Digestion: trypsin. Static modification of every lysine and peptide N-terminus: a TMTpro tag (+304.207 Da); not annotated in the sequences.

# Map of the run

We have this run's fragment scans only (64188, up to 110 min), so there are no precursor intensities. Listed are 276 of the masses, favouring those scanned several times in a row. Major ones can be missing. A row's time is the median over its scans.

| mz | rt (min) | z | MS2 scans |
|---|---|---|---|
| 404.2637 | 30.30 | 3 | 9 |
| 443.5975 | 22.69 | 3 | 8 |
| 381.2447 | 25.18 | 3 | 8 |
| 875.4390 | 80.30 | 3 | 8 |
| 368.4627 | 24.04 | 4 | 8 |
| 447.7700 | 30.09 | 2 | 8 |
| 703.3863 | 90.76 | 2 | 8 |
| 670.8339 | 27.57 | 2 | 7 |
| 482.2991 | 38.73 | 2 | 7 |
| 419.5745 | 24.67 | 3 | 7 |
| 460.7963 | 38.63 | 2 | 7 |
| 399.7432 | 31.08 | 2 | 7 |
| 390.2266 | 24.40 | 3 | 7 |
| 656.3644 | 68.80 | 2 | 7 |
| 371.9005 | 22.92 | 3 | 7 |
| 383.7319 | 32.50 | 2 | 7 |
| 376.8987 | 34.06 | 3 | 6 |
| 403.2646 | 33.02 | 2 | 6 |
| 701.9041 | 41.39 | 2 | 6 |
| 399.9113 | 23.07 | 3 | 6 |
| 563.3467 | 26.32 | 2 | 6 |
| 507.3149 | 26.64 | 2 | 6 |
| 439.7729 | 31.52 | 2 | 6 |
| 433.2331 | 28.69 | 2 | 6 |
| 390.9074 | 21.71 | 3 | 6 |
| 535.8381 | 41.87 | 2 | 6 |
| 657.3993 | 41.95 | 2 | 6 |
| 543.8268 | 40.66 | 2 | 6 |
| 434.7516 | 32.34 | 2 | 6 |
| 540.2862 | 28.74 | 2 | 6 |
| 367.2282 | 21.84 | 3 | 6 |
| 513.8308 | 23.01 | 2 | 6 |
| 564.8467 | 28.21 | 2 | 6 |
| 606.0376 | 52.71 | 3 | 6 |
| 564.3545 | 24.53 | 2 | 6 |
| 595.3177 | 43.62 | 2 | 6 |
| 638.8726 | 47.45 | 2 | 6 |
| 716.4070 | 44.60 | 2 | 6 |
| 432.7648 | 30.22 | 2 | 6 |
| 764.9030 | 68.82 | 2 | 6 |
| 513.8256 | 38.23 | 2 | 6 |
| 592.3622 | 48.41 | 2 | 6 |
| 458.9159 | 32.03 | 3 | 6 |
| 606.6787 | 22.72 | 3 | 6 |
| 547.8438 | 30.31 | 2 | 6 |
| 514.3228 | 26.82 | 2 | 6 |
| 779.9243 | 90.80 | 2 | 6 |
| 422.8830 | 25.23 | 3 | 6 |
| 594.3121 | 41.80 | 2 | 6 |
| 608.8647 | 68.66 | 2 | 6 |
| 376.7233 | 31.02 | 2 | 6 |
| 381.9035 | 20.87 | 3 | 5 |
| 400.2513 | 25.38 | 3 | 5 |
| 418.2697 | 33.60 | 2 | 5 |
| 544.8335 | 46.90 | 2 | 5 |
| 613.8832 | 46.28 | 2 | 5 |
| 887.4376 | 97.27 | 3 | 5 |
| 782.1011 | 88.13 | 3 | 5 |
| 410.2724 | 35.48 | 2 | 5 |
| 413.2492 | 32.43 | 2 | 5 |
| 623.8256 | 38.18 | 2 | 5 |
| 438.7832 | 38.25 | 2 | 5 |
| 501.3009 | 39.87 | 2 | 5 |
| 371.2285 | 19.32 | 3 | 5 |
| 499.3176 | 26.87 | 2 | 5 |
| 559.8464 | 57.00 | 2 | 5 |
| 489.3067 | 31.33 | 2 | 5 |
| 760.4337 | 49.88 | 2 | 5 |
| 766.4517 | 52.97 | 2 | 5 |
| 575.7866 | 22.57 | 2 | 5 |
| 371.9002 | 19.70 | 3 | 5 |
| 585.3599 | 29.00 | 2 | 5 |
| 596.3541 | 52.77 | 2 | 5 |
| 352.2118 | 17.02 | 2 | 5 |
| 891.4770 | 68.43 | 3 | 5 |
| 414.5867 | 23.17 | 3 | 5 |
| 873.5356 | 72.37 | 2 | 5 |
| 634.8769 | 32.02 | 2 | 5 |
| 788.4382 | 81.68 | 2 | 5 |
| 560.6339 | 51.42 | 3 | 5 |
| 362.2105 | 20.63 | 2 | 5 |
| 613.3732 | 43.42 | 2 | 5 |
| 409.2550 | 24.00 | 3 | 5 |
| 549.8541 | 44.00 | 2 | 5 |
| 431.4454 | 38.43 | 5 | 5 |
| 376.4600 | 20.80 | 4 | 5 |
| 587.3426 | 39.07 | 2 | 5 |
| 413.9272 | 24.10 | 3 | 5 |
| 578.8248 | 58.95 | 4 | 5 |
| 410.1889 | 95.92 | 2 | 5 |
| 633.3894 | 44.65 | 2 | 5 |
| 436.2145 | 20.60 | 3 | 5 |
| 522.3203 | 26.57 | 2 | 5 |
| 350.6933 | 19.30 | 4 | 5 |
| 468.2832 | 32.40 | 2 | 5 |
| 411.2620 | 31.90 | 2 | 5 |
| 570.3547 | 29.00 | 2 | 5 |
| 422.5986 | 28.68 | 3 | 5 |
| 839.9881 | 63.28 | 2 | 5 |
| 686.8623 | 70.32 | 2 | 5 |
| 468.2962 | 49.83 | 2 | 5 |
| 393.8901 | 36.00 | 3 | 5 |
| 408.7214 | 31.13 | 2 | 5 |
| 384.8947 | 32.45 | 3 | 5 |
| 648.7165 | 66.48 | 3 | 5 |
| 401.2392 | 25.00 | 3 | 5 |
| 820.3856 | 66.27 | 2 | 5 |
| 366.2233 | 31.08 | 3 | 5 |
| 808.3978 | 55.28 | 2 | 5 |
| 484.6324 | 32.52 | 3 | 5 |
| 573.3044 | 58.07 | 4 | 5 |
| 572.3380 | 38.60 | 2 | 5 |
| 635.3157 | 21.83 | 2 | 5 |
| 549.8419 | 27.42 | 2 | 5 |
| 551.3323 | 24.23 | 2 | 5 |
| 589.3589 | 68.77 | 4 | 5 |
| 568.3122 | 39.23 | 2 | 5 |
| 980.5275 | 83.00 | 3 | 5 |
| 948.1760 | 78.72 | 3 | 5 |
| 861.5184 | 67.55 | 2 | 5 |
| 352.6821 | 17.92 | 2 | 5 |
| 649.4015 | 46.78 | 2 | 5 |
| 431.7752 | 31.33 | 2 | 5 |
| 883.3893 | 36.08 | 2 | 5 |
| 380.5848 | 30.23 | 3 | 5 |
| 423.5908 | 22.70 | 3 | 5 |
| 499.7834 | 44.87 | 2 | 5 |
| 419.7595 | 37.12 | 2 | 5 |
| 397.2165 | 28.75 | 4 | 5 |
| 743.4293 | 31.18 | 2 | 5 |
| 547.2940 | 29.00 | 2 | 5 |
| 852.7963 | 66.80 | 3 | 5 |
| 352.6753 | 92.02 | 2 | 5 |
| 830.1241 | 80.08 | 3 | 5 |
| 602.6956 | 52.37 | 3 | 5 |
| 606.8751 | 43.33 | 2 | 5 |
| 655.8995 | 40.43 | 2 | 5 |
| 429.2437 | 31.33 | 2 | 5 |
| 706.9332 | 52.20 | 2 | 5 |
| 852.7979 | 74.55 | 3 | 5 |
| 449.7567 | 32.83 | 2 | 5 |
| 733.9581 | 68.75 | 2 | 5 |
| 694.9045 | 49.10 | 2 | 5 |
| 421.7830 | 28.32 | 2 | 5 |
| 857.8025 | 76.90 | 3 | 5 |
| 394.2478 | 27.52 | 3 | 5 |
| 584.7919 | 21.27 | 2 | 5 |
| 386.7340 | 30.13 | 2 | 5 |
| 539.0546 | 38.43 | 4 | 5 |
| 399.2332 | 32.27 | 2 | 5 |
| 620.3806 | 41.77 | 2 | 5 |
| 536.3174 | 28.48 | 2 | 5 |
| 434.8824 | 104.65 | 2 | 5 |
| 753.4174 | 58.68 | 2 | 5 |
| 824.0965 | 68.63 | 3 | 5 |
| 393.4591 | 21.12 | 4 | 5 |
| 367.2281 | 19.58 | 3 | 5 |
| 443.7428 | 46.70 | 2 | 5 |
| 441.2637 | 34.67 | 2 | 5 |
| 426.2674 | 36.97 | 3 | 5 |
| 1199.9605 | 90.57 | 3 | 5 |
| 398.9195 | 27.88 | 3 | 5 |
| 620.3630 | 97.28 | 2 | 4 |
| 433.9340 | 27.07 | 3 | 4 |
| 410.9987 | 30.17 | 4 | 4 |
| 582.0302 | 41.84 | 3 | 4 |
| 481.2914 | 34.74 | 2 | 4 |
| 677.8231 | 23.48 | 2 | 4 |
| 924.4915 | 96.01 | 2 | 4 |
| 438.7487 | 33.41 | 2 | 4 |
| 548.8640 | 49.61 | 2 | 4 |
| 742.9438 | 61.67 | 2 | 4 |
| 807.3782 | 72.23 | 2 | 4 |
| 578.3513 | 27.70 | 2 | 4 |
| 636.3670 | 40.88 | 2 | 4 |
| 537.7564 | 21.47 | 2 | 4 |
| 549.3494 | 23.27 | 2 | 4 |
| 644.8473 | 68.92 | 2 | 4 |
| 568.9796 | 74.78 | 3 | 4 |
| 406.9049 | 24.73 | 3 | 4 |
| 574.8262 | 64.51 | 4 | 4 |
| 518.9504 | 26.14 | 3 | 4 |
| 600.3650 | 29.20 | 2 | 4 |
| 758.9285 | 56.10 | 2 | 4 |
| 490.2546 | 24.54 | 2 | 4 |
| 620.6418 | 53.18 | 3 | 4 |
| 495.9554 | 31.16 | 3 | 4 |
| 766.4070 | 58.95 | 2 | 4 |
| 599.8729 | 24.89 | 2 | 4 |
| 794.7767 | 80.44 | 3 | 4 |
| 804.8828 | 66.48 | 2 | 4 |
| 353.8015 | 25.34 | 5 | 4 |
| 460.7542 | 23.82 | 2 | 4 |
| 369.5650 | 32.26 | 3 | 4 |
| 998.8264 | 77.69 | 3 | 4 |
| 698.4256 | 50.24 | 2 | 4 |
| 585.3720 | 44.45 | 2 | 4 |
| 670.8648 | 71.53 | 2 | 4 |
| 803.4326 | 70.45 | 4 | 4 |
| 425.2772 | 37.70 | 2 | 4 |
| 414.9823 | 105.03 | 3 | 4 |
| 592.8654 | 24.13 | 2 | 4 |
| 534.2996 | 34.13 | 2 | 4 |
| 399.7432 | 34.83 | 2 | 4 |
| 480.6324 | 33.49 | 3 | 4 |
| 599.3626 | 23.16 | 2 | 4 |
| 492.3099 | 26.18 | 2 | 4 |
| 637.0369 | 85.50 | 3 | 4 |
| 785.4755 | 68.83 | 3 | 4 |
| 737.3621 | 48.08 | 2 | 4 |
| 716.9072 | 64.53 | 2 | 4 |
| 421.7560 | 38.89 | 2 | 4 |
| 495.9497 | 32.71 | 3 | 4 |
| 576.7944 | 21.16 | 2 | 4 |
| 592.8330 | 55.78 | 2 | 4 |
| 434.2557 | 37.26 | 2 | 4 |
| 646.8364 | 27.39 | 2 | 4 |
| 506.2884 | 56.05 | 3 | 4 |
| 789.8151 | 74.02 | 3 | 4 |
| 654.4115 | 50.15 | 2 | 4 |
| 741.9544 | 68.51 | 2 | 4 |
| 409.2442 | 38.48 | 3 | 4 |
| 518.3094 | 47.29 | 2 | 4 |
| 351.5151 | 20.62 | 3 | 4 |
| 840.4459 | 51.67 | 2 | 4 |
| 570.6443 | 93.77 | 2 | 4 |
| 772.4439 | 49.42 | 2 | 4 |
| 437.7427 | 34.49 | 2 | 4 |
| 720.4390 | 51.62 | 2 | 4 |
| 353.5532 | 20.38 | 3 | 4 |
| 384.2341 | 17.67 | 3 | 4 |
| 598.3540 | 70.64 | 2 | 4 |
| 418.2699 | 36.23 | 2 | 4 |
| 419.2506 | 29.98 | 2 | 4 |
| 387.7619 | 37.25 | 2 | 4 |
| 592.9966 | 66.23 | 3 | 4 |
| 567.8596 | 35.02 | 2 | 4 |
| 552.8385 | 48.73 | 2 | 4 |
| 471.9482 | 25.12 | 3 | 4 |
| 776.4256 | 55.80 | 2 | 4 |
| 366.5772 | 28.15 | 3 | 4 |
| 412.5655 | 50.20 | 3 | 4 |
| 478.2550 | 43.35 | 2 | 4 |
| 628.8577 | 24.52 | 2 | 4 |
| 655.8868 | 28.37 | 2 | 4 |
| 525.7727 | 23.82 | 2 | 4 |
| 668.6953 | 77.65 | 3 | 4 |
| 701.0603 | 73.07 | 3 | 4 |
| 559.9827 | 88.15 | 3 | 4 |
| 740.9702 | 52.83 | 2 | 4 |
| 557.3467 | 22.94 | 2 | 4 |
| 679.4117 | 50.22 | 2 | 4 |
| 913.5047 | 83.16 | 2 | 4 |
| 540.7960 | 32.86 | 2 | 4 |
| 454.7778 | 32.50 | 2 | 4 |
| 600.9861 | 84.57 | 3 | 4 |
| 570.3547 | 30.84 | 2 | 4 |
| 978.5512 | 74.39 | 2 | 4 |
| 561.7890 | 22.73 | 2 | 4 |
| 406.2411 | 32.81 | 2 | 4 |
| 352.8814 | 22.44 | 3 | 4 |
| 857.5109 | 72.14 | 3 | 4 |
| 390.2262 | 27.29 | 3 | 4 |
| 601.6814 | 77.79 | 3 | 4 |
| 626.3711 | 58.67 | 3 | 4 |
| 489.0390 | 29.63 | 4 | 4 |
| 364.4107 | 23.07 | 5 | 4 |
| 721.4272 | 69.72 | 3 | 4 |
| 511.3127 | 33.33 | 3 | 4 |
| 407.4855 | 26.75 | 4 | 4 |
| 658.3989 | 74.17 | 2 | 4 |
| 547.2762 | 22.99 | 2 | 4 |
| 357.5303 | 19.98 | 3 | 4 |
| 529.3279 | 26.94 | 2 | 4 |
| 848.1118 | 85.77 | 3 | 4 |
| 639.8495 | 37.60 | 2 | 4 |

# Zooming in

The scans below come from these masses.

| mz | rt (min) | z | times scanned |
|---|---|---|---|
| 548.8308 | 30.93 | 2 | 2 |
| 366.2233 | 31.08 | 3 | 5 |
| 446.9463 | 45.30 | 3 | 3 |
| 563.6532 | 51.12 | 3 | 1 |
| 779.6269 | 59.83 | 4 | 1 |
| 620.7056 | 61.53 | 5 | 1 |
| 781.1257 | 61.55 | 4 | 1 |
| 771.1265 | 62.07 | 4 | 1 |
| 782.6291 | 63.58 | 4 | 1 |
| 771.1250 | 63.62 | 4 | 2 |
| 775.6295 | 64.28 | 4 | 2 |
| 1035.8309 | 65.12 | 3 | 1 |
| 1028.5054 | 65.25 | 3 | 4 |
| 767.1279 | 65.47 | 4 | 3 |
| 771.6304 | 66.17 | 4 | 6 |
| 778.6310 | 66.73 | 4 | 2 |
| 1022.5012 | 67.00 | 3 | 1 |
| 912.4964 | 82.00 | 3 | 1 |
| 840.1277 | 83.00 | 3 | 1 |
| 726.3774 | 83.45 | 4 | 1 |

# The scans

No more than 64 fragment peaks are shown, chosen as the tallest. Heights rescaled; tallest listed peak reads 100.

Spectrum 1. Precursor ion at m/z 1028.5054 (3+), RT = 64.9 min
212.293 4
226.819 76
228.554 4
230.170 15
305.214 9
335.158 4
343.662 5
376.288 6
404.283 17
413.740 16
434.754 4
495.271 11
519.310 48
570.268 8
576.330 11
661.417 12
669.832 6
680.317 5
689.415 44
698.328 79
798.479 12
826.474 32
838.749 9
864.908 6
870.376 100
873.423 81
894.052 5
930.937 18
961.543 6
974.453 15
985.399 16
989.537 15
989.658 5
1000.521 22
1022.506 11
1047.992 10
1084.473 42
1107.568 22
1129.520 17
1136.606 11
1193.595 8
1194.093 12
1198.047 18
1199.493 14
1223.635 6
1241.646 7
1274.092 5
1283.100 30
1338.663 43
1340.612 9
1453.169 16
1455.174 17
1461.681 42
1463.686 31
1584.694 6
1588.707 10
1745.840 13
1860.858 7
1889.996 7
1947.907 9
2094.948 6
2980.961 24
Ion assignments: 305.214 [intact tag], 376.288 [a1], 404.283 [b1], 413.740 [b5^2], 495.271 [b6^2], 519.310 [b2], 570.268 [y4], 576.330 [b3], 661.417 [a4], 669.832 [b9^2], 680.317 [y5-H2O], 689.415 [b4], 698.328 [y5], 798.479 [a5], 826.474 [b5], 864.908 [y12-NH3^2], 870.376 [y7], 873.423 [y12^2], 930.937 [y13^2], 961.543 [a6], 974.453 [y14^2], 985.399 [y8], 989.537 [b6], 1000.521 [b12^2], 1022.506 [precursor-H2O^3], 1047.992 [y15^2], 1084.473 [y9], 1107.568 [b14^2], 1129.520 [y16^2], 1136.606 [b7], 1193.595 [b16^2], 1194.093 [b16^2 13C], 1198.047 [y17^2], 1199.493 [y10], 1223.635 [b8], 1274.092 [y19-H2O^2], 1283.100 [y19^2], 1338.663 [b9], 1340.612 [y20^2], 1745.840 [y12], 1860.858 [y13], 1947.907 [y14]
Putative peptide: VDGLHYFSDNKDVDGDQTYMR 99%

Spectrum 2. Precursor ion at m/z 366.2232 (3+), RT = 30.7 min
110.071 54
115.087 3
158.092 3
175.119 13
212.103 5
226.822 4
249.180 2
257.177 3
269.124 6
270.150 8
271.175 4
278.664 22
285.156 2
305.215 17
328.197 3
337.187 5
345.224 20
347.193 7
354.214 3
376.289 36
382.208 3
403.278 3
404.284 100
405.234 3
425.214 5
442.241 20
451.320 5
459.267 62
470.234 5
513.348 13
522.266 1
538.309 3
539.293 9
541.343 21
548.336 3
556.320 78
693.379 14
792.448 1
Ion assignments: 110.071 [imm(H)], 158.092 [y1-NH3], 175.119 [y1], 212.103 [int PN], 269.124 [int PNG], 270.150 [y5-NH3^2], 271.175 [b2^2], 278.664 [y5^2], 285.156 [int NGI], 305.215 [intact tag], 328.197 [y3-NH3], 345.224 [y3], 347.193 [y6^2], 376.289 [a1], 382.208 [int PNGI], 404.284 [b1], 405.234 [b5^2], 442.241 [y4-NH3], 459.267 [y4], 513.348 [a2], 539.293 [y5-NH3], 541.343 [b2], 556.320 [y5], 693.379 [y6]
Putative peptide: VHPNGIR 99%

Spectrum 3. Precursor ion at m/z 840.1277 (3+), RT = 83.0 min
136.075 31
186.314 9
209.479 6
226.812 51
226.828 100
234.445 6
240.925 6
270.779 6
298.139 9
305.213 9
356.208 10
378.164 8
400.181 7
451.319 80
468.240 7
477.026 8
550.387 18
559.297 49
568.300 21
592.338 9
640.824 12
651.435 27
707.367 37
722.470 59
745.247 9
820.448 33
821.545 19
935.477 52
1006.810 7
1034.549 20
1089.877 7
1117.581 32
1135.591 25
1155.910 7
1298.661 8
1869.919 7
Ion assignments: 136.075 [imm(Y)], 305.213 [intact tag], 378.164 [int YVD], 400.181 [int VDGQ], 451.319 [y1], 550.387 [y2], 592.338 [b2], 651.435 [y3], 707.367 [b3], 722.470 [y4], 820.448 [b4], 821.545 [y5], 935.477 [b5], 1034.549 [b6], 1117.581 [b7-H2O], 1135.591 [b7], 1298.661 [b8]
Putative peptide: TWDIDVTYVDGQVATVK 90%; TWEVDVTYVDGQVATVK 10%

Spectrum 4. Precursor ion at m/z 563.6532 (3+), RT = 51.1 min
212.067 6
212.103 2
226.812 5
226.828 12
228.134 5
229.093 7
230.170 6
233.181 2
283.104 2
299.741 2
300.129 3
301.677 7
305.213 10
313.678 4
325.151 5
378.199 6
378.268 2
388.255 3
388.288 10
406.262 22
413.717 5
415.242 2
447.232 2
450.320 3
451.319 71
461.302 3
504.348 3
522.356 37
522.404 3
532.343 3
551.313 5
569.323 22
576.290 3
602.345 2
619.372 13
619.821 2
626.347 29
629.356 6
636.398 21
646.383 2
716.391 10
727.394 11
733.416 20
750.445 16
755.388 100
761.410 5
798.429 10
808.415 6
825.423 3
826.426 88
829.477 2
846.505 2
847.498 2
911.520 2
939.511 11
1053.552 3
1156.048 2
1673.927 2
Ion assignments: 228.134 [int LN], 229.093 [int NN], 300.129 [int NNA], 305.213 [intact tag], 378.268 [a1], 406.262 [b1], 451.319 [y1], 504.348 [y2-H2O], 522.356 [y2], 551.313 [b2-H2O], 569.323 [b2], 619.372 [y3-NH3], 626.347 [b3], 636.398 [y3], 727.394 [a4], 733.416 [y4-NH3], 750.445 [y4], 755.388 [b4], 798.429 [a5], 808.415 [b5-H2O], 826.426 [b5], 846.505 [y5-NH3], 911.520 [a6], 939.511 [b6], 1053.552 [b7]
Putative peptide: TYGEALNNAK 99%

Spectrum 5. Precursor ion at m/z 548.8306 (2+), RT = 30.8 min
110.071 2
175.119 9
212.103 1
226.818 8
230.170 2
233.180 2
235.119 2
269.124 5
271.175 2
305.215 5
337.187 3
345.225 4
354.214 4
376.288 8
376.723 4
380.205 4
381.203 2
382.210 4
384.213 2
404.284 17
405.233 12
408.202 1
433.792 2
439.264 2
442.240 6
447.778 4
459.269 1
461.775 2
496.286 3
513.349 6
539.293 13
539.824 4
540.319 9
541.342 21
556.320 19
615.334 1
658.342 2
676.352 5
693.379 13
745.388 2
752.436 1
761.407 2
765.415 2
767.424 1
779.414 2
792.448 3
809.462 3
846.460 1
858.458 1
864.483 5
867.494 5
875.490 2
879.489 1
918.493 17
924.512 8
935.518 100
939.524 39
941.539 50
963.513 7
Same neutral mass as scan 2, at another charge and at about the same time. Recurring here: scan 2's b1, b2, b5^2, y1, y3, y4, y5 and y6.
Ion assignments: 110.071 [imm(H)], 175.119 [y1], 269.124 [int PNG], 271.175 [y2-NH3], 305.215 [intact tag], 345.225 [y3], 376.288 [a1], 376.723 [b4^2], 382.210 [int PNGI], 404.284 [b1], 405.233 [b5^2], 442.240 [y4-NH3], 459.269 [y4], 461.775 [b6^2], 513.349 [a2], 539.293 [y5-NH3], 539.824 [precursor-H2O^2], 540.319 [precursor-NH3^2], 541.342 [b2], 556.320 [y5], 676.352 [y6-NH3], 693.379 [y6], 752.436 [b4], 809.462 [b5]
Putative peptide: VHPNGIR 99%

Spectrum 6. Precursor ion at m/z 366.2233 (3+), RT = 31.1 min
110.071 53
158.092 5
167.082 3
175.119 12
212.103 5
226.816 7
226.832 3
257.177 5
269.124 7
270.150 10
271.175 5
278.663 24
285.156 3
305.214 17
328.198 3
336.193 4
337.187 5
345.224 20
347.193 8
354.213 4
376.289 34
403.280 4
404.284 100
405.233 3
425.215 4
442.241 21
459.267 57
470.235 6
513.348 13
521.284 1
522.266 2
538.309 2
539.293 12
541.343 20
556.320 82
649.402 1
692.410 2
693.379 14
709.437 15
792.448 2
Same precursor as scan 2 and at about the same time. Shared peaks include scan 2's b5^2, y1, y3, y4, y5, y5^2, y6 and y6^2.
Ion assignments: 110.071 [imm(H)], 158.092 [y1-NH3], 175.119 [y1], 212.103 [int PN], 269.124 [int PNG], 270.150 [y5-NH3^2], 271.175 [b2^2], 278.663 [y5^2], 285.156 [int NGI], 305.214 [intact tag], 328.198 [y3-NH3], 345.224 [y3], 347.193 [y6^2], 376.289 [a1], 404.284 [b1], 405.233 [b5^2], 442.241 [y4-NH3], 459.267 [y4], 513.348 [a2], 539.293 [y5-NH3], 541.343 [b2], 556.320 [y5], 693.379 [y6]
Putative peptide: VHPNGIR 99%

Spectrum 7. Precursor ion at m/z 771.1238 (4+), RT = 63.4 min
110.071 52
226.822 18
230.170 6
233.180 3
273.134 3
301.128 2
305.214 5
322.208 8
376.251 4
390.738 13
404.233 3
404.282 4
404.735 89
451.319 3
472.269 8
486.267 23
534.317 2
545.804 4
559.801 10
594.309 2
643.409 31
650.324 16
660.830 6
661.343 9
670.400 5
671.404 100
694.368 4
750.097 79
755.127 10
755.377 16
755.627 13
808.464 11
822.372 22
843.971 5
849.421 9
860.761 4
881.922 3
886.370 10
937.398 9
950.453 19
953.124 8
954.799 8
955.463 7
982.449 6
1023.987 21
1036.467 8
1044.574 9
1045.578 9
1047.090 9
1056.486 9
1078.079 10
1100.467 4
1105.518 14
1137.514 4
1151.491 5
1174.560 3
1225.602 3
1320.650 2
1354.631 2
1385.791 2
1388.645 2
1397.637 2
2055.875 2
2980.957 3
Ion assignments: 110.071 [imm(H)], 273.134 [int HY-CO], 301.128 [int HY], 305.214 [intact tag], 404.282 [b1], 404.735 [b5^2], 486.267 [b6^2], 559.801 [b7^2], 594.309 [b8-H2O^2], 643.409 [a4], 650.324 [y5-CH4SO], 660.830 [b9^2], 661.343 [b12^3], 671.404 [b4], 694.368 [b13^3], 755.127 [precursor-CH4SO^4], 755.377 [precursor-CH4SO^4 13C], 755.627 [precursor-CH4SO^4 13C2], 808.464 [b5], 822.372 [y7-CH4SO], 886.370 [y7], 937.398 [y8-CH4SO], 950.453 [y14-CH4SO^2], 982.449 [y14^2], 1036.467 [y9-CH4SO], 1100.467 [y9], 1105.518 [y16-CH4SO^2], 1137.514 [y16^2], 1151.491 [y10-CH4SO], 1320.650 [b9]
Putative peptide: VD(-h2o)GLHYFSDNKDVDGDQTYM(ox)R 40%; something unlisted 60%

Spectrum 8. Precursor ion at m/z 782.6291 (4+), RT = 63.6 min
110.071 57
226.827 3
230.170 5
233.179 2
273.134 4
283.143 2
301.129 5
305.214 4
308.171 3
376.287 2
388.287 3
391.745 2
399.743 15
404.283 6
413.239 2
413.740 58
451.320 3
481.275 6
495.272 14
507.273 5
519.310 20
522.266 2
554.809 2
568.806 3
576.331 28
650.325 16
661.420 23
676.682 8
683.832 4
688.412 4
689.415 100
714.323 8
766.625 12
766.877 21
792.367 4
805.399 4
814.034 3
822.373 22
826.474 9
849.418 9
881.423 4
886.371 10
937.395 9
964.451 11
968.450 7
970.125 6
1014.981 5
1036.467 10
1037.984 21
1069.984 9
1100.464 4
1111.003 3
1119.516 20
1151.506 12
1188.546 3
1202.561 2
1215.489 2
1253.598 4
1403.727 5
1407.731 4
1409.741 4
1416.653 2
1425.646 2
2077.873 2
Against scan 1, this peptide measures about 43.99 Da heavier. Recurring here: that scan's b1, b2, b3, b4, b5, b5^2 and b6^2. Moved by the same mass, divided by the ion's charge: that scan's y15^2 to 1069.984, y16^2 to 1151.506.
Ion assignments: 110.071 [imm(H)], 273.134 [int HY-CO], 301.129 [int HY], 305.214 [intact tag], 308.171 [int GLH], 376.287 [a1], 404.283 [b1], 413.740 [b5^2], 495.272 [b6^2], 519.310 [b2], 522.266 [y4-CH4SO], 568.806 [b7^2], 576.331 [b3], 650.325 [y5-CH4SO], 661.420 [a4], 676.682 [b12^3], 683.832 [b9^2], 689.415 [b4], 714.323 [y5], 766.625 [precursor-CH4SO^4], 766.877 [precursor-CH4SO^4 13C], 805.399 [b16^3], 822.373 [y7-CH4SO], 826.474 [b5], 849.418 [y12-CH4SO^2], 881.423 [y12^2], 886.371 [y7], 937.395 [y8-CH4SO], 1036.467 [y9-CH4SO], 1037.984 [y15-CH4SO^2], 1069.984 [y15^2], 1100.464 [y9], 1119.516 [y16-CH4SO^2], 1151.506 [y16^2], 1215.489 [y10]
Putative peptide: VDGLHYFS(fo)DNKDVDGDQTYM(ox)R 85%; something unlisted 15%

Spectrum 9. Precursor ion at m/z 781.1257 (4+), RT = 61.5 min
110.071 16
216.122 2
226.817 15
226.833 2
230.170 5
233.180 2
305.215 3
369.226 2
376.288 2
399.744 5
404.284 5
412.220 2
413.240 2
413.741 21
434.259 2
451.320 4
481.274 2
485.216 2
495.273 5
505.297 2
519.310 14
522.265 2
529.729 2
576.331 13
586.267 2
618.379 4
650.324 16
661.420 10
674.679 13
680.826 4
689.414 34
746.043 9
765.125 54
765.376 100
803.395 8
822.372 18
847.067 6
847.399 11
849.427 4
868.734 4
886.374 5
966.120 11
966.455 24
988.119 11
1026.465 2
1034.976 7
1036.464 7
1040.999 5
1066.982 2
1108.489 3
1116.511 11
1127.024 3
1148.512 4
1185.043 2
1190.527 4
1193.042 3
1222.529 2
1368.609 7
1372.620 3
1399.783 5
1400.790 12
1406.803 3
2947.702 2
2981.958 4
Relative to scan 8, this peptide measures about 6.01 Da lighter. Recurring here: scan 8's b1, b2, b3, b4, b5^2, b6^2 and y7. Shifted by that mass, divided by the ion's charge: that scan's b9^2 to 680.826, b12^3 to 674.679, b16^3 to 803.395, y15^2 to 1066.982, y16^2 to 1148.512.
Ion assignments: 110.071 [imm(H)], 305.215 [intact tag], 376.288 [a1], 404.284 [b1], 413.741 [b5^2], 485.216 [y3], 495.273 [b6^2], 519.310 [b2], 522.265 [y4-CH4SO], 576.331 [b3], 586.267 [y4], 650.324 [y5-CH4SO], 661.420 [a4], 674.679 [b12^3], 680.826 [b9^2], 689.414 [b4], 746.043 [b14^3], 765.125 [precursor-CH4SO^4], 765.376 [precursor-CH4SO^4 13C], 803.395 [b16^3], 822.372 [y7-CH4SO], 886.374 [y7], 1034.976 [y15-CH4SO^2], 1036.464 [y9-CH4SO], 1066.982 [y15^2], 1116.511 [y16-CH4SO^2], 1148.512 [y16^2]
Putative peptide: VDGLHYFSDNKDVDGDQTYM(ox)R + a sodium ion in place of a proton (+21.982 Da) (site open) 90%

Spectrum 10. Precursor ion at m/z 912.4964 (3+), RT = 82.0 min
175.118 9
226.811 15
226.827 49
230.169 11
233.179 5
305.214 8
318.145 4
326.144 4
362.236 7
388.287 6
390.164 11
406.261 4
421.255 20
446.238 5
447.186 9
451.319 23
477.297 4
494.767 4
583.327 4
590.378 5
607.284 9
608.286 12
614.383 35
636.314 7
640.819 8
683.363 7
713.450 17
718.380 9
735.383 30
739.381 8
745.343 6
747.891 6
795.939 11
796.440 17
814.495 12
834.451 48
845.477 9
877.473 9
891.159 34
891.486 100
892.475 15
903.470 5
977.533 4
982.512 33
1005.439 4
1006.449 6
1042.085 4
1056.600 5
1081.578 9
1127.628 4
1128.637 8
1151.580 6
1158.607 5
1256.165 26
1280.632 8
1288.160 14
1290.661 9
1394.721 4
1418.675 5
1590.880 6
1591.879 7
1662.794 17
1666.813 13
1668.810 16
Ion assignments: 305.214 [intact tag], 318.145 [int GPY], 390.164 [int PYE], 447.186 [int GPYE], 451.319 [y1], 614.383 [y2], 636.314 [b3], 713.450 [y3], 735.383 [b4], 814.495 [y4], 834.451 [b5], 1056.600 [y6], 1127.628 [y7], 1128.637 [y7 13C], 1151.580 [b8], 1280.632 [b9]
Putative peptide: DESVVGPYELTLANQTVYK isolated at M+1 99%

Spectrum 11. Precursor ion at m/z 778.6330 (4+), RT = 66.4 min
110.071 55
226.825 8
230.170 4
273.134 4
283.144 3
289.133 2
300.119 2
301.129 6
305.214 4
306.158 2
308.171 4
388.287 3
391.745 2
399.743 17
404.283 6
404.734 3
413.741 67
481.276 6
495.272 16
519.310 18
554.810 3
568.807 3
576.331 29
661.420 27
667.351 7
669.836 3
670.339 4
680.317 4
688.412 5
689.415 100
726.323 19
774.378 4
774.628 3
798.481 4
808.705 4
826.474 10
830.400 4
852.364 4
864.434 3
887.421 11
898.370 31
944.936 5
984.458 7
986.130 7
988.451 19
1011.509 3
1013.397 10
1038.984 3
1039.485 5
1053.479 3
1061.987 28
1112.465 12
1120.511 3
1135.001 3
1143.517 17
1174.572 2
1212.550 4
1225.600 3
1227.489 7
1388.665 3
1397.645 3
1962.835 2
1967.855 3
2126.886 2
Relative to scan 8, this peptide measures about 15.98 Da lighter. Recurring here: scan 8's b1, b2, b3, b4, b5, b5^2, b6^2 and b7^2. Shifted by that mass, divided by the ion's charge: scan 8's y15^2 to 1061.987, y16^2 to 1143.517.
Ion assignments: 110.071 [imm(H)], 273.134 [int HY-CO], 289.133 [y2-NH3], 301.129 [int HY], 305.214 [intact tag], 306.158 [y2], 308.171 [int GLH], 404.283 [b1], 404.734 [b5-H2O^2], 413.741 [b5^2], 495.272 [b6^2], 519.310 [b2], 568.807 [b7^2], 576.331 [b3], 661.420 [a4], 667.351 [b12^3], 669.836 [b9^2], 670.339 [b9^2 13C], 689.415 [b4], 726.323 [y5], 774.378 [precursor-NH3^4], 774.628 [precursor-NH3^4 13C], 798.481 [a5], 826.474 [b5], 830.400 [y11^2], 887.421 [y12^2], 898.370 [y7], 944.936 [y13^2], 988.451 [y14^2], 1013.397 [y8], 1053.479 [y15-NH3^2], 1061.987 [y15^2], 1112.465 [y9], 1135.001 [y16-NH3^2], 1143.517 [y16^2], 1227.489 [y10]
Putative peptide: VDGLHYFSDNKDVDGDQT(fo)YMR 85%; something unlisted 15%

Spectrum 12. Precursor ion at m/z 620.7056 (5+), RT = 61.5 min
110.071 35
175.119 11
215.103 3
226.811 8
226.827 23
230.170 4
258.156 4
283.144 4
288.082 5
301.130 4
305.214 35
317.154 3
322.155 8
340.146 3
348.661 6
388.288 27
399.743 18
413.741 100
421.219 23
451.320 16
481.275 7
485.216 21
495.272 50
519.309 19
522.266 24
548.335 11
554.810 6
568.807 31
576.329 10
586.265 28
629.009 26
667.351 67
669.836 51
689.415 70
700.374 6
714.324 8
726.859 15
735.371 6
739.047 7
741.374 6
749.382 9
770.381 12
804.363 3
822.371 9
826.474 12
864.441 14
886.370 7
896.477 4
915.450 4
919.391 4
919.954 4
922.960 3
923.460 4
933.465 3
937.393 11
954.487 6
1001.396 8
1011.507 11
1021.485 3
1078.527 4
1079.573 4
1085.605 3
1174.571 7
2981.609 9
Relative to scan 1, this peptide measures about 16.00 Da heavier. Shared peaks include scan 1's b2, b3, b4, b5, b5^2, b6^2 and b9^2. Moved by the same mass: scan 1's y4 to 586.265, y5 to 714.324, y7 to 886.370, y8 to 1001.396.
Ion assignments: 110.071 [imm(H)], 175.119 [y1], 215.103 [int DV], 258.156 [y2-CH4SO], 288.082 [int DGD], 301.130 [int HY], 305.214 [intact tag], 322.155 [y2], 348.661 [y5-H2O^2], 413.741 [b5^2], 421.219 [y3-CH4SO], 485.216 [y3], 495.272 [b6^2], 519.309 [b2], 522.266 [y4-CH4SO], 548.335 [a3], 568.807 [b7^2], 576.329 [b3], 586.265 [y4], 629.009 [b11^3], 667.351 [b12^3], 669.836 [b9^2], 689.415 [b4], 700.374 [b13^3], 714.324 [y5], 726.859 [b10^2], 804.363 [y17^3], 822.371 [y7-CH4SO], 826.474 [b5], 886.370 [y7], 1001.396 [y8]
Putative peptide: VDGLHYFSDNKDVDGDQTYM(ox)R 99%

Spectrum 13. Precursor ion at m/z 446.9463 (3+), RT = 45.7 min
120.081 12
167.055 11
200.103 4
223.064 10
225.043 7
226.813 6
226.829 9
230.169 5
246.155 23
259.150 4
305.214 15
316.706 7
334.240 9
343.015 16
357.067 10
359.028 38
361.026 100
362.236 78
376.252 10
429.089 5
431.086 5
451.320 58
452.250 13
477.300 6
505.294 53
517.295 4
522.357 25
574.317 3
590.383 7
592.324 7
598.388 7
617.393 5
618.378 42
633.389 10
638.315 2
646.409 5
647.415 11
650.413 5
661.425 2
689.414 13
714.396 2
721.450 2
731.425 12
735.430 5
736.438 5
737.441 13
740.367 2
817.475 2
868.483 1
Ion assignments: 305.214 [intact tag], 376.252 [b1], 451.320 [y1], 477.300 [a2], 505.294 [b2], 522.357 [y2], 590.383 [a3], 618.378 [b3], 633.389 [y3-NH3], 650.413 [y3], 689.414 [b4], 721.450 [y4], 817.475 [b5]
Putative peptide: AEIAQAK 99%

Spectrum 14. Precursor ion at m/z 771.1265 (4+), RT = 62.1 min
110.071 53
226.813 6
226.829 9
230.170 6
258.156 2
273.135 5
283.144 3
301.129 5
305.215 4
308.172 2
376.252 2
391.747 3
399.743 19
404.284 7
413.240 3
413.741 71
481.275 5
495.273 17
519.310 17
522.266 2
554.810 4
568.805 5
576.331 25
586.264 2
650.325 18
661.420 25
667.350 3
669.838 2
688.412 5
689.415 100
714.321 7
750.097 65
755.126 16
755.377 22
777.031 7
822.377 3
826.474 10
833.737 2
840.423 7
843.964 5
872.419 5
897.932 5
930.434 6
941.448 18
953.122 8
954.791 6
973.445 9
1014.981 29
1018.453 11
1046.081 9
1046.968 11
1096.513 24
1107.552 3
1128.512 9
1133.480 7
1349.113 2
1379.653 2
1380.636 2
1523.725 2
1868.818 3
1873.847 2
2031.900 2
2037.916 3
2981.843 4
Ion assignments: 110.071 [imm(H)], 258.156 [y2-CH4SO], 273.135 [int HY-CO], 301.129 [int HY], 305.215 [intact tag], 308.172 [int GLH], 404.284 [b1], 413.741 [b5^2], 495.273 [b6^2], 519.310 [b2], 522.266 [y4-CH4SO], 568.805 [b7^2], 576.331 [b3], 586.264 [y4], 650.325 [y5-CH4SO], 661.420 [a4], 667.350 [b12^3], 669.838 [b9^2], 689.415 [b4], 714.321 [y5], 755.126 [precursor-CH4SO^4], 755.377 [precursor-CH4SO^4 13C], 826.474 [b5], 840.423 [y12-CH4SO^2], 872.419 [y12^2], 941.448 [y14-CH4SO^2], 973.445 [y14^2], 1018.453 [y9-CH4SO], 1096.513 [y16-CH4SO^2], 1128.512 [y16^2], 1133.480 [y10-CH4SO]
Putative peptide: VDGLHYFSDNKDVDGD(-h2o)QTYM(ox)R 40%; VDGLHYFSDNKD(-h2o)VDGDQTYM(ox)R 25%; VDGLHYFSDNKDVD(-h2o)GDQTYM(ox)R 25%; something unlisted 10%

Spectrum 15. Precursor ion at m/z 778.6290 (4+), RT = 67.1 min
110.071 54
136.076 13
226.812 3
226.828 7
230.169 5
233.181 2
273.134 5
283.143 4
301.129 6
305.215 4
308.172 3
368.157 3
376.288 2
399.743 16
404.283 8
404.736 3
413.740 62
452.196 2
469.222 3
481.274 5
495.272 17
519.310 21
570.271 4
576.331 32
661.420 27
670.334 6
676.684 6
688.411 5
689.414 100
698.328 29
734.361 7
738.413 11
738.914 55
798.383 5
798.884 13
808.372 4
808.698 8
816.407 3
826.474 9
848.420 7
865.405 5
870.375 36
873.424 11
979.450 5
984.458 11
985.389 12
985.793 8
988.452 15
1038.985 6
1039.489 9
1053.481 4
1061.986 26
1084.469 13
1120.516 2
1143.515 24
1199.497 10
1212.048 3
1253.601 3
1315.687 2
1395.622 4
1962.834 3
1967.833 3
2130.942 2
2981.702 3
The same precursor as scan 11. A modification may sit on another residue here, which would move the fragments between the two sites. Shared peaks include scan 11's b3, b4, b5, b5^2, b6^2, y14^2, y15^2 and y16^2.
Ion assignments: 110.071 [imm(H)], 136.076 [imm(Y)], 273.134 [int HY-CO], 301.129 [int HY], 305.215 [intact tag], 308.172 [int GLH], 376.288 [a1], 404.283 [b1], 404.736 [b5-H2O^2], 413.740 [b5^2], 452.196 [y3-NH3], 469.222 [y3], 495.272 [b6^2], 519.310 [b2], 570.271 [y4], 576.331 [b3], 661.420 [a4], 676.684 [b12^3], 689.414 [b4], 698.328 [y5], 808.372 [y17^3], 816.407 [y11^2], 826.474 [b5], 870.375 [y7], 873.424 [y12^2], 979.450 [y14-H2O^2], 988.452 [y14^2], 1053.481 [y15-NH3^2], 1061.986 [y15^2], 1084.469 [y9], 1143.515 [y16^2], 1199.497 [y10], 1212.048 [y17^2]
Putative peptide: VDGLHYFS(fo)DNKDVDGDQTYMR 90%

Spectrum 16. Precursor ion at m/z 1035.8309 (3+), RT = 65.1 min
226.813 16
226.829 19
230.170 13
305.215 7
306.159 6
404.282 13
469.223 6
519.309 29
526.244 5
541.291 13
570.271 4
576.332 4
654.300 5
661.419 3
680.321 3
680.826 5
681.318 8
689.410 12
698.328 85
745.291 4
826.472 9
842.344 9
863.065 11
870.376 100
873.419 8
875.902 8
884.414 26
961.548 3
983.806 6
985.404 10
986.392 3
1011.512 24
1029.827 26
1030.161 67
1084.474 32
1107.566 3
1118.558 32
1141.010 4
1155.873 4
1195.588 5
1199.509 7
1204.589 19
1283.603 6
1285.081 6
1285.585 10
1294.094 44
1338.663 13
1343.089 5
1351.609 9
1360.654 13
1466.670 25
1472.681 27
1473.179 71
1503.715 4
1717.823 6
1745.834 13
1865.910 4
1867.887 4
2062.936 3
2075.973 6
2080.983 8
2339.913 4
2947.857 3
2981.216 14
Against scan 9, the neutral mass is about 16.00 Da lighter. The peaks in common include that scan's b1, b2, b3, b4 and b9^2. Shifted by that mass: that scan's y3 to 469.223, y4 to 570.271, y7 to 870.376.
Ion assignments: 305.215 [intact tag], 306.159 [y2], 404.282 [b1], 469.223 [y3], 519.309 [b2], 570.271 [y4], 576.332 [b3], 661.419 [a4], 680.321 [y5-H2O], 680.826 [b9^2], 689.410 [b4], 698.328 [y5], 826.472 [b5], 863.065 [y19^3], 870.376 [y7], 873.419 [y12^2], 985.404 [y8], 1011.512 [b12^2], 1029.827 [precursor-H2O^3], 1030.161 [precursor-NH3^3], 1084.474 [y9], 1118.558 [b14^2], 1195.588 [b16-H2O^2], 1199.509 [y10], 1204.589 [b16^2], 1285.081 [y19-H2O^2], 1285.585 [y19-NH3^2], 1294.094 [y19^2], 1343.089 [y20-NH3^2], 1351.609 [y20^2], 1360.654 [b9], 1745.834 [y12]
Putative peptide: VDGLHYFSDNKDVDGDQTYMR with a sodium ion in place of a proton (+21.982 Da); the site is not settled 90%

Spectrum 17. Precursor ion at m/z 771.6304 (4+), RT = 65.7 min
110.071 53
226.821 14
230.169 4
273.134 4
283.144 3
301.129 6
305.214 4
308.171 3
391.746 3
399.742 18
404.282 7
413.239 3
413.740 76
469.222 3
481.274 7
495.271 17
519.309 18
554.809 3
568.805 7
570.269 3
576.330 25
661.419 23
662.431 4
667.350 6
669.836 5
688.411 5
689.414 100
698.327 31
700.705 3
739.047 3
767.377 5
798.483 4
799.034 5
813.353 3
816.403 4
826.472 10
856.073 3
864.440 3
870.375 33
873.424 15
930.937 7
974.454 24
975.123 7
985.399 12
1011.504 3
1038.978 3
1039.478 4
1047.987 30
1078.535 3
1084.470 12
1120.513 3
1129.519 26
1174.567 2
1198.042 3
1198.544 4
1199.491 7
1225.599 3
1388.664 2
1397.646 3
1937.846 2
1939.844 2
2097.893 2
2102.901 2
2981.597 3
Same neutral mass as scan 1, in a different charge state. The peaks in common include that scan's y9, y10, y12^2, y13^2, y14^2, y15^2, y16^2 and y17^2.
Ion assignments: 110.071 [imm(H)], 273.134 [int HY-CO], 301.129 [int HY], 305.214 [intact tag], 308.171 [int GLH], 404.282 [b1], 413.740 [b5^2], 469.222 [y3], 495.271 [b6^2], 519.309 [b2], 568.805 [b7^2], 570.269 [y4], 576.330 [b3], 661.419 [a4], 667.350 [b12^3], 669.836 [b9^2], 689.414 [b4], 698.327 [y5], 767.377 [precursor-NH3^4], 798.483 [a5], 799.034 [y17^3], 813.353 [y6], 816.403 [y11^2], 826.472 [b5], 870.375 [y7], 873.424 [y12^2], 930.937 [y13^2], 974.454 [y14^2], 985.399 [y8], 1038.978 [y15-H2O^2], 1039.478 [y15-NH3^2], 1047.987 [y15^2], 1084.470 [y9], 1120.513 [y16-H2O^2], 1129.519 [y16^2], 1198.042 [y17^2], 1198.544 [y17^2 13C], 1199.491 [y10]
Putative peptide: VDGLHYFSDNKDVDGDQTYMR 99%

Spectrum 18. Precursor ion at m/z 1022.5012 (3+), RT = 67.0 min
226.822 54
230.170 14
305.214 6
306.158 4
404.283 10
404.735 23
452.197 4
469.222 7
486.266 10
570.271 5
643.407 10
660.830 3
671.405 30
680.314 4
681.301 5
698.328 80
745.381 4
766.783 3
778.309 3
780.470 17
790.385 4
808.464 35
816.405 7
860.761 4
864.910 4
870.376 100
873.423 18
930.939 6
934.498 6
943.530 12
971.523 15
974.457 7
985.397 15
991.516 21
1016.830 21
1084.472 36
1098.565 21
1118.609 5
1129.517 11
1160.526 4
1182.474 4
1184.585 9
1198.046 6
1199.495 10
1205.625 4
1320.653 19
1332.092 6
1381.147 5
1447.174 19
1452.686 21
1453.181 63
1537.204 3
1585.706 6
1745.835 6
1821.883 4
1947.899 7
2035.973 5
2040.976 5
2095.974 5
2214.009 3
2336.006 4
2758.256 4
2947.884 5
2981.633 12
Against scan 17, this peptide measures about 18.01 Da lighter. Shared peaks include scan 17's y9, y10, y11^2, y12^2, y13^2, y14^2, y16^2 and y17^2. Moved by the same mass, divided by the ion's charge: that scan's b4 to 671.405, b5 to 808.464, b5^2 to 404.735, b6^2 to 486.266, b9^2 to 660.830.
Ion assignments: 305.214 [intact tag], 306.158 [y2], 404.283 [b1], 404.735 [b5^2], 452.197 [y3-NH3], 469.222 [y3], 486.266 [b6^2], 570.271 [y4], 643.407 [a4], 660.830 [b9^2], 671.405 [b4], 680.314 [y5-H2O], 681.301 [y5-NH3], 698.328 [y5], 780.470 [a5], 808.464 [b5], 816.405 [y11^2], 864.910 [y12-NH3^2], 870.376 [y7], 873.423 [y12^2], 930.939 [y13^2], 943.530 [a6], 971.523 [b6], 974.457 [y14^2], 985.397 [y8], 991.516 [b12^2], 1016.830 [precursor-NH3^3], 1084.472 [y9], 1098.565 [b14^2], 1129.517 [y16^2], 1182.474 [y10-NH3], 1184.585 [b16^2], 1198.046 [y17^2], 1199.495 [y10], 1205.625 [b8], 1320.653 [b9], 1745.835 [y12], 1947.899 [y14]
Putative peptide: VD(-h2o)GLHYFSDNKDVDGDQTYMR 85%; something unlisted 15%

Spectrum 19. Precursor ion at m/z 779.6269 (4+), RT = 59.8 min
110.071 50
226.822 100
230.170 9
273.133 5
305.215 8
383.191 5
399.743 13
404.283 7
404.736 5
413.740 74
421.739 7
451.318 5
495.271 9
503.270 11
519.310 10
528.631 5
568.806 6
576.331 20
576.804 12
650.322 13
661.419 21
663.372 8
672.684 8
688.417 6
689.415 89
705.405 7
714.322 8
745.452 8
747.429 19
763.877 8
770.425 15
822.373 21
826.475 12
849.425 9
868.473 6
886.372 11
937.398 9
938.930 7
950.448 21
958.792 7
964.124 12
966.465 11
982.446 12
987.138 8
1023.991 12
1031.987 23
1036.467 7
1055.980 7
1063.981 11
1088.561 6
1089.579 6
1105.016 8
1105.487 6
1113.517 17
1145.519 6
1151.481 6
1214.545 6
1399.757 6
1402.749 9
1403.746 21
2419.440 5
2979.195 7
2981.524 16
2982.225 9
Ion assignments: nothing assigned
Putative peptide: unassigned

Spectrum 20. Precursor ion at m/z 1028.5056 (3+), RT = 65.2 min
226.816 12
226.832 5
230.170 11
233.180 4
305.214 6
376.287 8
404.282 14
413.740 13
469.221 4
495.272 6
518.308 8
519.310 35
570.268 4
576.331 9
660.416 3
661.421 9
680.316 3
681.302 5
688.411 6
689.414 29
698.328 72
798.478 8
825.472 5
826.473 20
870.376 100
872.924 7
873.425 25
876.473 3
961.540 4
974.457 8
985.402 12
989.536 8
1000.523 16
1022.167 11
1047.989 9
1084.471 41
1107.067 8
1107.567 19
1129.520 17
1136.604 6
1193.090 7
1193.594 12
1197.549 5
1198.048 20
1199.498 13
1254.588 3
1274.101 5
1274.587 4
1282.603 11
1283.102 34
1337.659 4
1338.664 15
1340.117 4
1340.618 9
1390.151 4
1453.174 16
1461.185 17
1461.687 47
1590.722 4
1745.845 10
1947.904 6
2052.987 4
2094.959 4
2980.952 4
The same precursor as scan 1 and at about the same time. Recurring here: scan 1's y12^2, y14, y14^2, y15^2, y16^2, y17^2, y19^2 and y20^2.
Ion assignments: 305.214 [intact tag], 376.287 [a1], 404.282 [b1], 413.740 [b5^2], 469.221 [y3], 495.272 [b6^2], 519.310 [b2], 570.268 [y4], 576.331 [b3], 661.421 [a4], 680.316 [y5-H2O], 681.302 [y5-NH3], 689.414 [b4], 698.328 [y5], 798.478 [a5], 826.473 [b5], 870.376 [y7], 873.425 [y12^2], 961.540 [a6], 974.457 [y14^2], 985.402 [y8], 989.536 [b6], 1000.523 [b12^2], 1047.989 [y15^2], 1084.471 [y9], 1107.567 [b14^2], 1129.520 [y16^2], 1136.604 [b7], 1193.594 [b16^2], 1198.048 [y17^2], 1199.498 [y10], 1254.588 [y18^2], 1274.101 [y19-H2O^2], 1274.587 [y19-NH3^2], 1283.102 [y19^2], 1338.664 [b9], 1340.618 [y20^2], 1745.845 [y12], 1947.904 [y14], 2094.959 [y15]
Putative peptide: VDGLHYFSDNKDVDGDQTYMR 99%

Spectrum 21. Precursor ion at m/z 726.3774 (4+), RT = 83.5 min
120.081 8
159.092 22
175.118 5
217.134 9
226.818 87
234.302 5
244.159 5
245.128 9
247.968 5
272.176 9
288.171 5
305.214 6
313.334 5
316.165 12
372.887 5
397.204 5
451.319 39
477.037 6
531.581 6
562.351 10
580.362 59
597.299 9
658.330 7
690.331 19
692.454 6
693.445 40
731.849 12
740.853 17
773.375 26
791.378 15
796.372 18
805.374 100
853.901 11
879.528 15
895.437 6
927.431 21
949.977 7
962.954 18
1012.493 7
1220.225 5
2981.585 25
Ion assignments: 120.081 [imm(F)], 159.092 [imm(W)], 217.134 [int PF-CO], 245.128 [int PF], 305.214 [intact tag], 316.165 [int PFA], 451.319 [y1], 562.351 [y2-H2O], 580.362 [y2], 597.299 [b7^2], 690.331 [b9^2], 693.445 [y3], 731.849 [b10-H2O^2], 740.853 [b10^2], 796.372 [b11-H2O^2], 805.374 [b11^2], 853.901 [b12^2], 879.528 [y4], 927.431 [b13^2], 962.954 [b14^2], 1012.493 [b15^2]
Putative peptide: RQQEM(ox)EAADTEPFAVWLEK 99%

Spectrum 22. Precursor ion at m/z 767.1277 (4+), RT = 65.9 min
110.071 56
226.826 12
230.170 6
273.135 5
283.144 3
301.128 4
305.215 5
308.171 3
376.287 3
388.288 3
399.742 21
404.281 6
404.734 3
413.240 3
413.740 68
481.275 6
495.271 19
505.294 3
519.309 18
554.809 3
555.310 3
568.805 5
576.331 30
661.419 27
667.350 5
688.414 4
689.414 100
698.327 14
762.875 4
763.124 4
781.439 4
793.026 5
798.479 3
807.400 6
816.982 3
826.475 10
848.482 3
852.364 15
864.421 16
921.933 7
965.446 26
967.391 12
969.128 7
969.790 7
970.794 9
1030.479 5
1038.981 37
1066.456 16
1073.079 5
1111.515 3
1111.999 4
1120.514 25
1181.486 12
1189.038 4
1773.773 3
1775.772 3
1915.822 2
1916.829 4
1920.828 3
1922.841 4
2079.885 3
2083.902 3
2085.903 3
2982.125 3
Relative to scan 17, this peptide measures about 18.01 Da lighter. The peaks in common include scan 17's b3, b4, b5, b5^2, b6^2, b7^2, b12^3 and y5. Shifted by that mass, divided by the ion's charge: scan 17's y7 to 852.364, y8 to 967.391, y9 to 1066.456, y10 to 1181.486, y11^2 to 807.400.
Ion assignments: 110.071 [imm(H)], 273.135 [int HY-CO], 301.128 [int HY], 305.215 [intact tag], 308.171 [int GLH], 376.287 [a1], 404.281 [b1], 404.734 [b5-H2O^2], 413.740 [b5^2], 495.271 [b6^2], 519.309 [b2], 568.805 [b7^2], 576.331 [b3], 661.419 [a4], 667.350 [b12^3], 689.414 [b4], 698.327 [y5], 762.875 [precursor-NH3^4], 763.124 [precursor-NH3^4 13C], 793.026 [y17^3], 798.479 [a5], 807.400 [y11^2], 826.475 [b5], 852.364 [y7], 864.421 [y12^2], 921.933 [y13^2], 965.446 [y14^2], 967.391 [y8], 1038.981 [y15^2], 1066.456 [y9], 1111.515 [y16-H2O^2], 1111.999 [y16-NH3^2], 1120.514 [y16^2], 1181.486 [y10], 1189.038 [y17^2]
Putative peptide: VDGLHYFSDNKDVDGD(-h2o)QTYMR 85%; something unlisted 15%

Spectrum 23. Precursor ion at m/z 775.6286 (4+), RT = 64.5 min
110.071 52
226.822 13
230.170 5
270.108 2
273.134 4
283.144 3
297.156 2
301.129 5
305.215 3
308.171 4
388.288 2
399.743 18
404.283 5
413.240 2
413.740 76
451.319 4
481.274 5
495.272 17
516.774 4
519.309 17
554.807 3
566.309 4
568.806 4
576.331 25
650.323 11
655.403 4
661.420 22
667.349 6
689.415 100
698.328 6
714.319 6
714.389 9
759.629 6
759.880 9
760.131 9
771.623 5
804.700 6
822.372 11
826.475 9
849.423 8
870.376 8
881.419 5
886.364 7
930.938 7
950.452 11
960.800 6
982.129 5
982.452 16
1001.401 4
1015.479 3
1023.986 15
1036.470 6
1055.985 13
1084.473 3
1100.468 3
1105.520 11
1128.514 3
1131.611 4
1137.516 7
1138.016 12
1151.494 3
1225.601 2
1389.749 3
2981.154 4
Same neutral mass as scan 12, in a different charge state, but 3 min later. Recurring here: scan 12's b5, b5^2, b6^2, b7^2, b12^3, y5, y7 and y8.
Ion assignments: 110.071 [imm(H)], 273.134 [int HY-CO], 301.129 [int HY], 305.215 [intact tag], 308.171 [int GLH], 404.283 [b1], 413.740 [b5^2], 495.272 [b6^2], 519.309 [b2], 568.806 [b7^2], 576.331 [b3], 650.323 [y5-CH4SO], 661.420 [a4], 667.349 [b12^3], 689.415 [b4], 714.319 [y5], 759.629 [precursor-CH4SO^4], 759.880 [precursor-CH4SO^4 13C], 760.131 [precursor-CH4SO^4 13C2], 822.372 [y7-CH4SO], 826.475 [b5], 849.423 [y12-CH4SO^2], 881.419 [y12^2], 886.364 [y7], 950.452 [y14-CH4SO^2], 982.452 [y14^2], 1001.401 [y8], 1023.986 [y15-CH4SO^2], 1036.470 [y9-CH4SO], 1055.985 [y15^2], 1100.468 [y9], 1105.520 [y16-CH4SO^2], 1128.514 [y16-H2O^2], 1137.516 [y16^2], 1138.016 [y16^2 13C], 1151.494 [y10-CH4SO]
Putative peptide: VDGLHYFSDNKDVDGDQTYM(ox)R 99%

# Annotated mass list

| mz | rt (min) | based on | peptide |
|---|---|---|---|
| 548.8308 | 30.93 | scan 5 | VHPNGIR |
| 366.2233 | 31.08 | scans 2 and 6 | VHPNGIR |
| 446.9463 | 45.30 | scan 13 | AEIAQAK |
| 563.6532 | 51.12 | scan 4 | TYGEALNNAK |
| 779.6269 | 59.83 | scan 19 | unlabelled |
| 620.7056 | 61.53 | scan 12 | VDGLHYFSDNKDVDGDQTYM(ox)R |
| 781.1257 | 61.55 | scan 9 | VDGLHYFSDNKDVDGDQTYM(ox)R plus a sodium ion in place of a proton (+21.982 Da), site not determined |
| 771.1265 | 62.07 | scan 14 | VDGLHYFSDNKDVDGD(-h2o)QTYM(ox)R (site uncertain) |
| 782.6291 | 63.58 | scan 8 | VDGLHYFS(fo)DNKDVDGDQTYM(ox)R |
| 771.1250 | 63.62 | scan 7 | VD(-h2o)GLHYFSDNKDVDGDQTYM(ox)R (only a guess) |
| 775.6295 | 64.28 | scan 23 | VDGLHYFSDNKDVDGDQTYM(ox)R |
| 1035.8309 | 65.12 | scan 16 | VDGLHYFSDNKDVDGDQTYMR plus a sodium ion in place of a proton (+21.982 Da), site not determined |
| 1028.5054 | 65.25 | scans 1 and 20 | VDGLHYFSDNKDVDGDQTYMR |
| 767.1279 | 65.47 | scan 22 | VDGLHYFSDNKDVDGD(-h2o)QTYMR |
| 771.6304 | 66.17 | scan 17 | VDGLHYFSDNKDVDGDQTYMR |
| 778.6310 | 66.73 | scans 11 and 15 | VDGLHYFS(fo)DNKDVDGDQTYMR |
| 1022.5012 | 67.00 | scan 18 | VD(-h2o)GLHYFSDNKDVDGDQTYMR |
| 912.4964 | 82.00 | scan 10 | DESVVGPYELTLANQTVYK isolated at M+1 |
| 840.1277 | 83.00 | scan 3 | TWDIDVTYVDGQVATVK |
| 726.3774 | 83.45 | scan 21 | RQQEM(ox)EAADTEPFAVWLEK |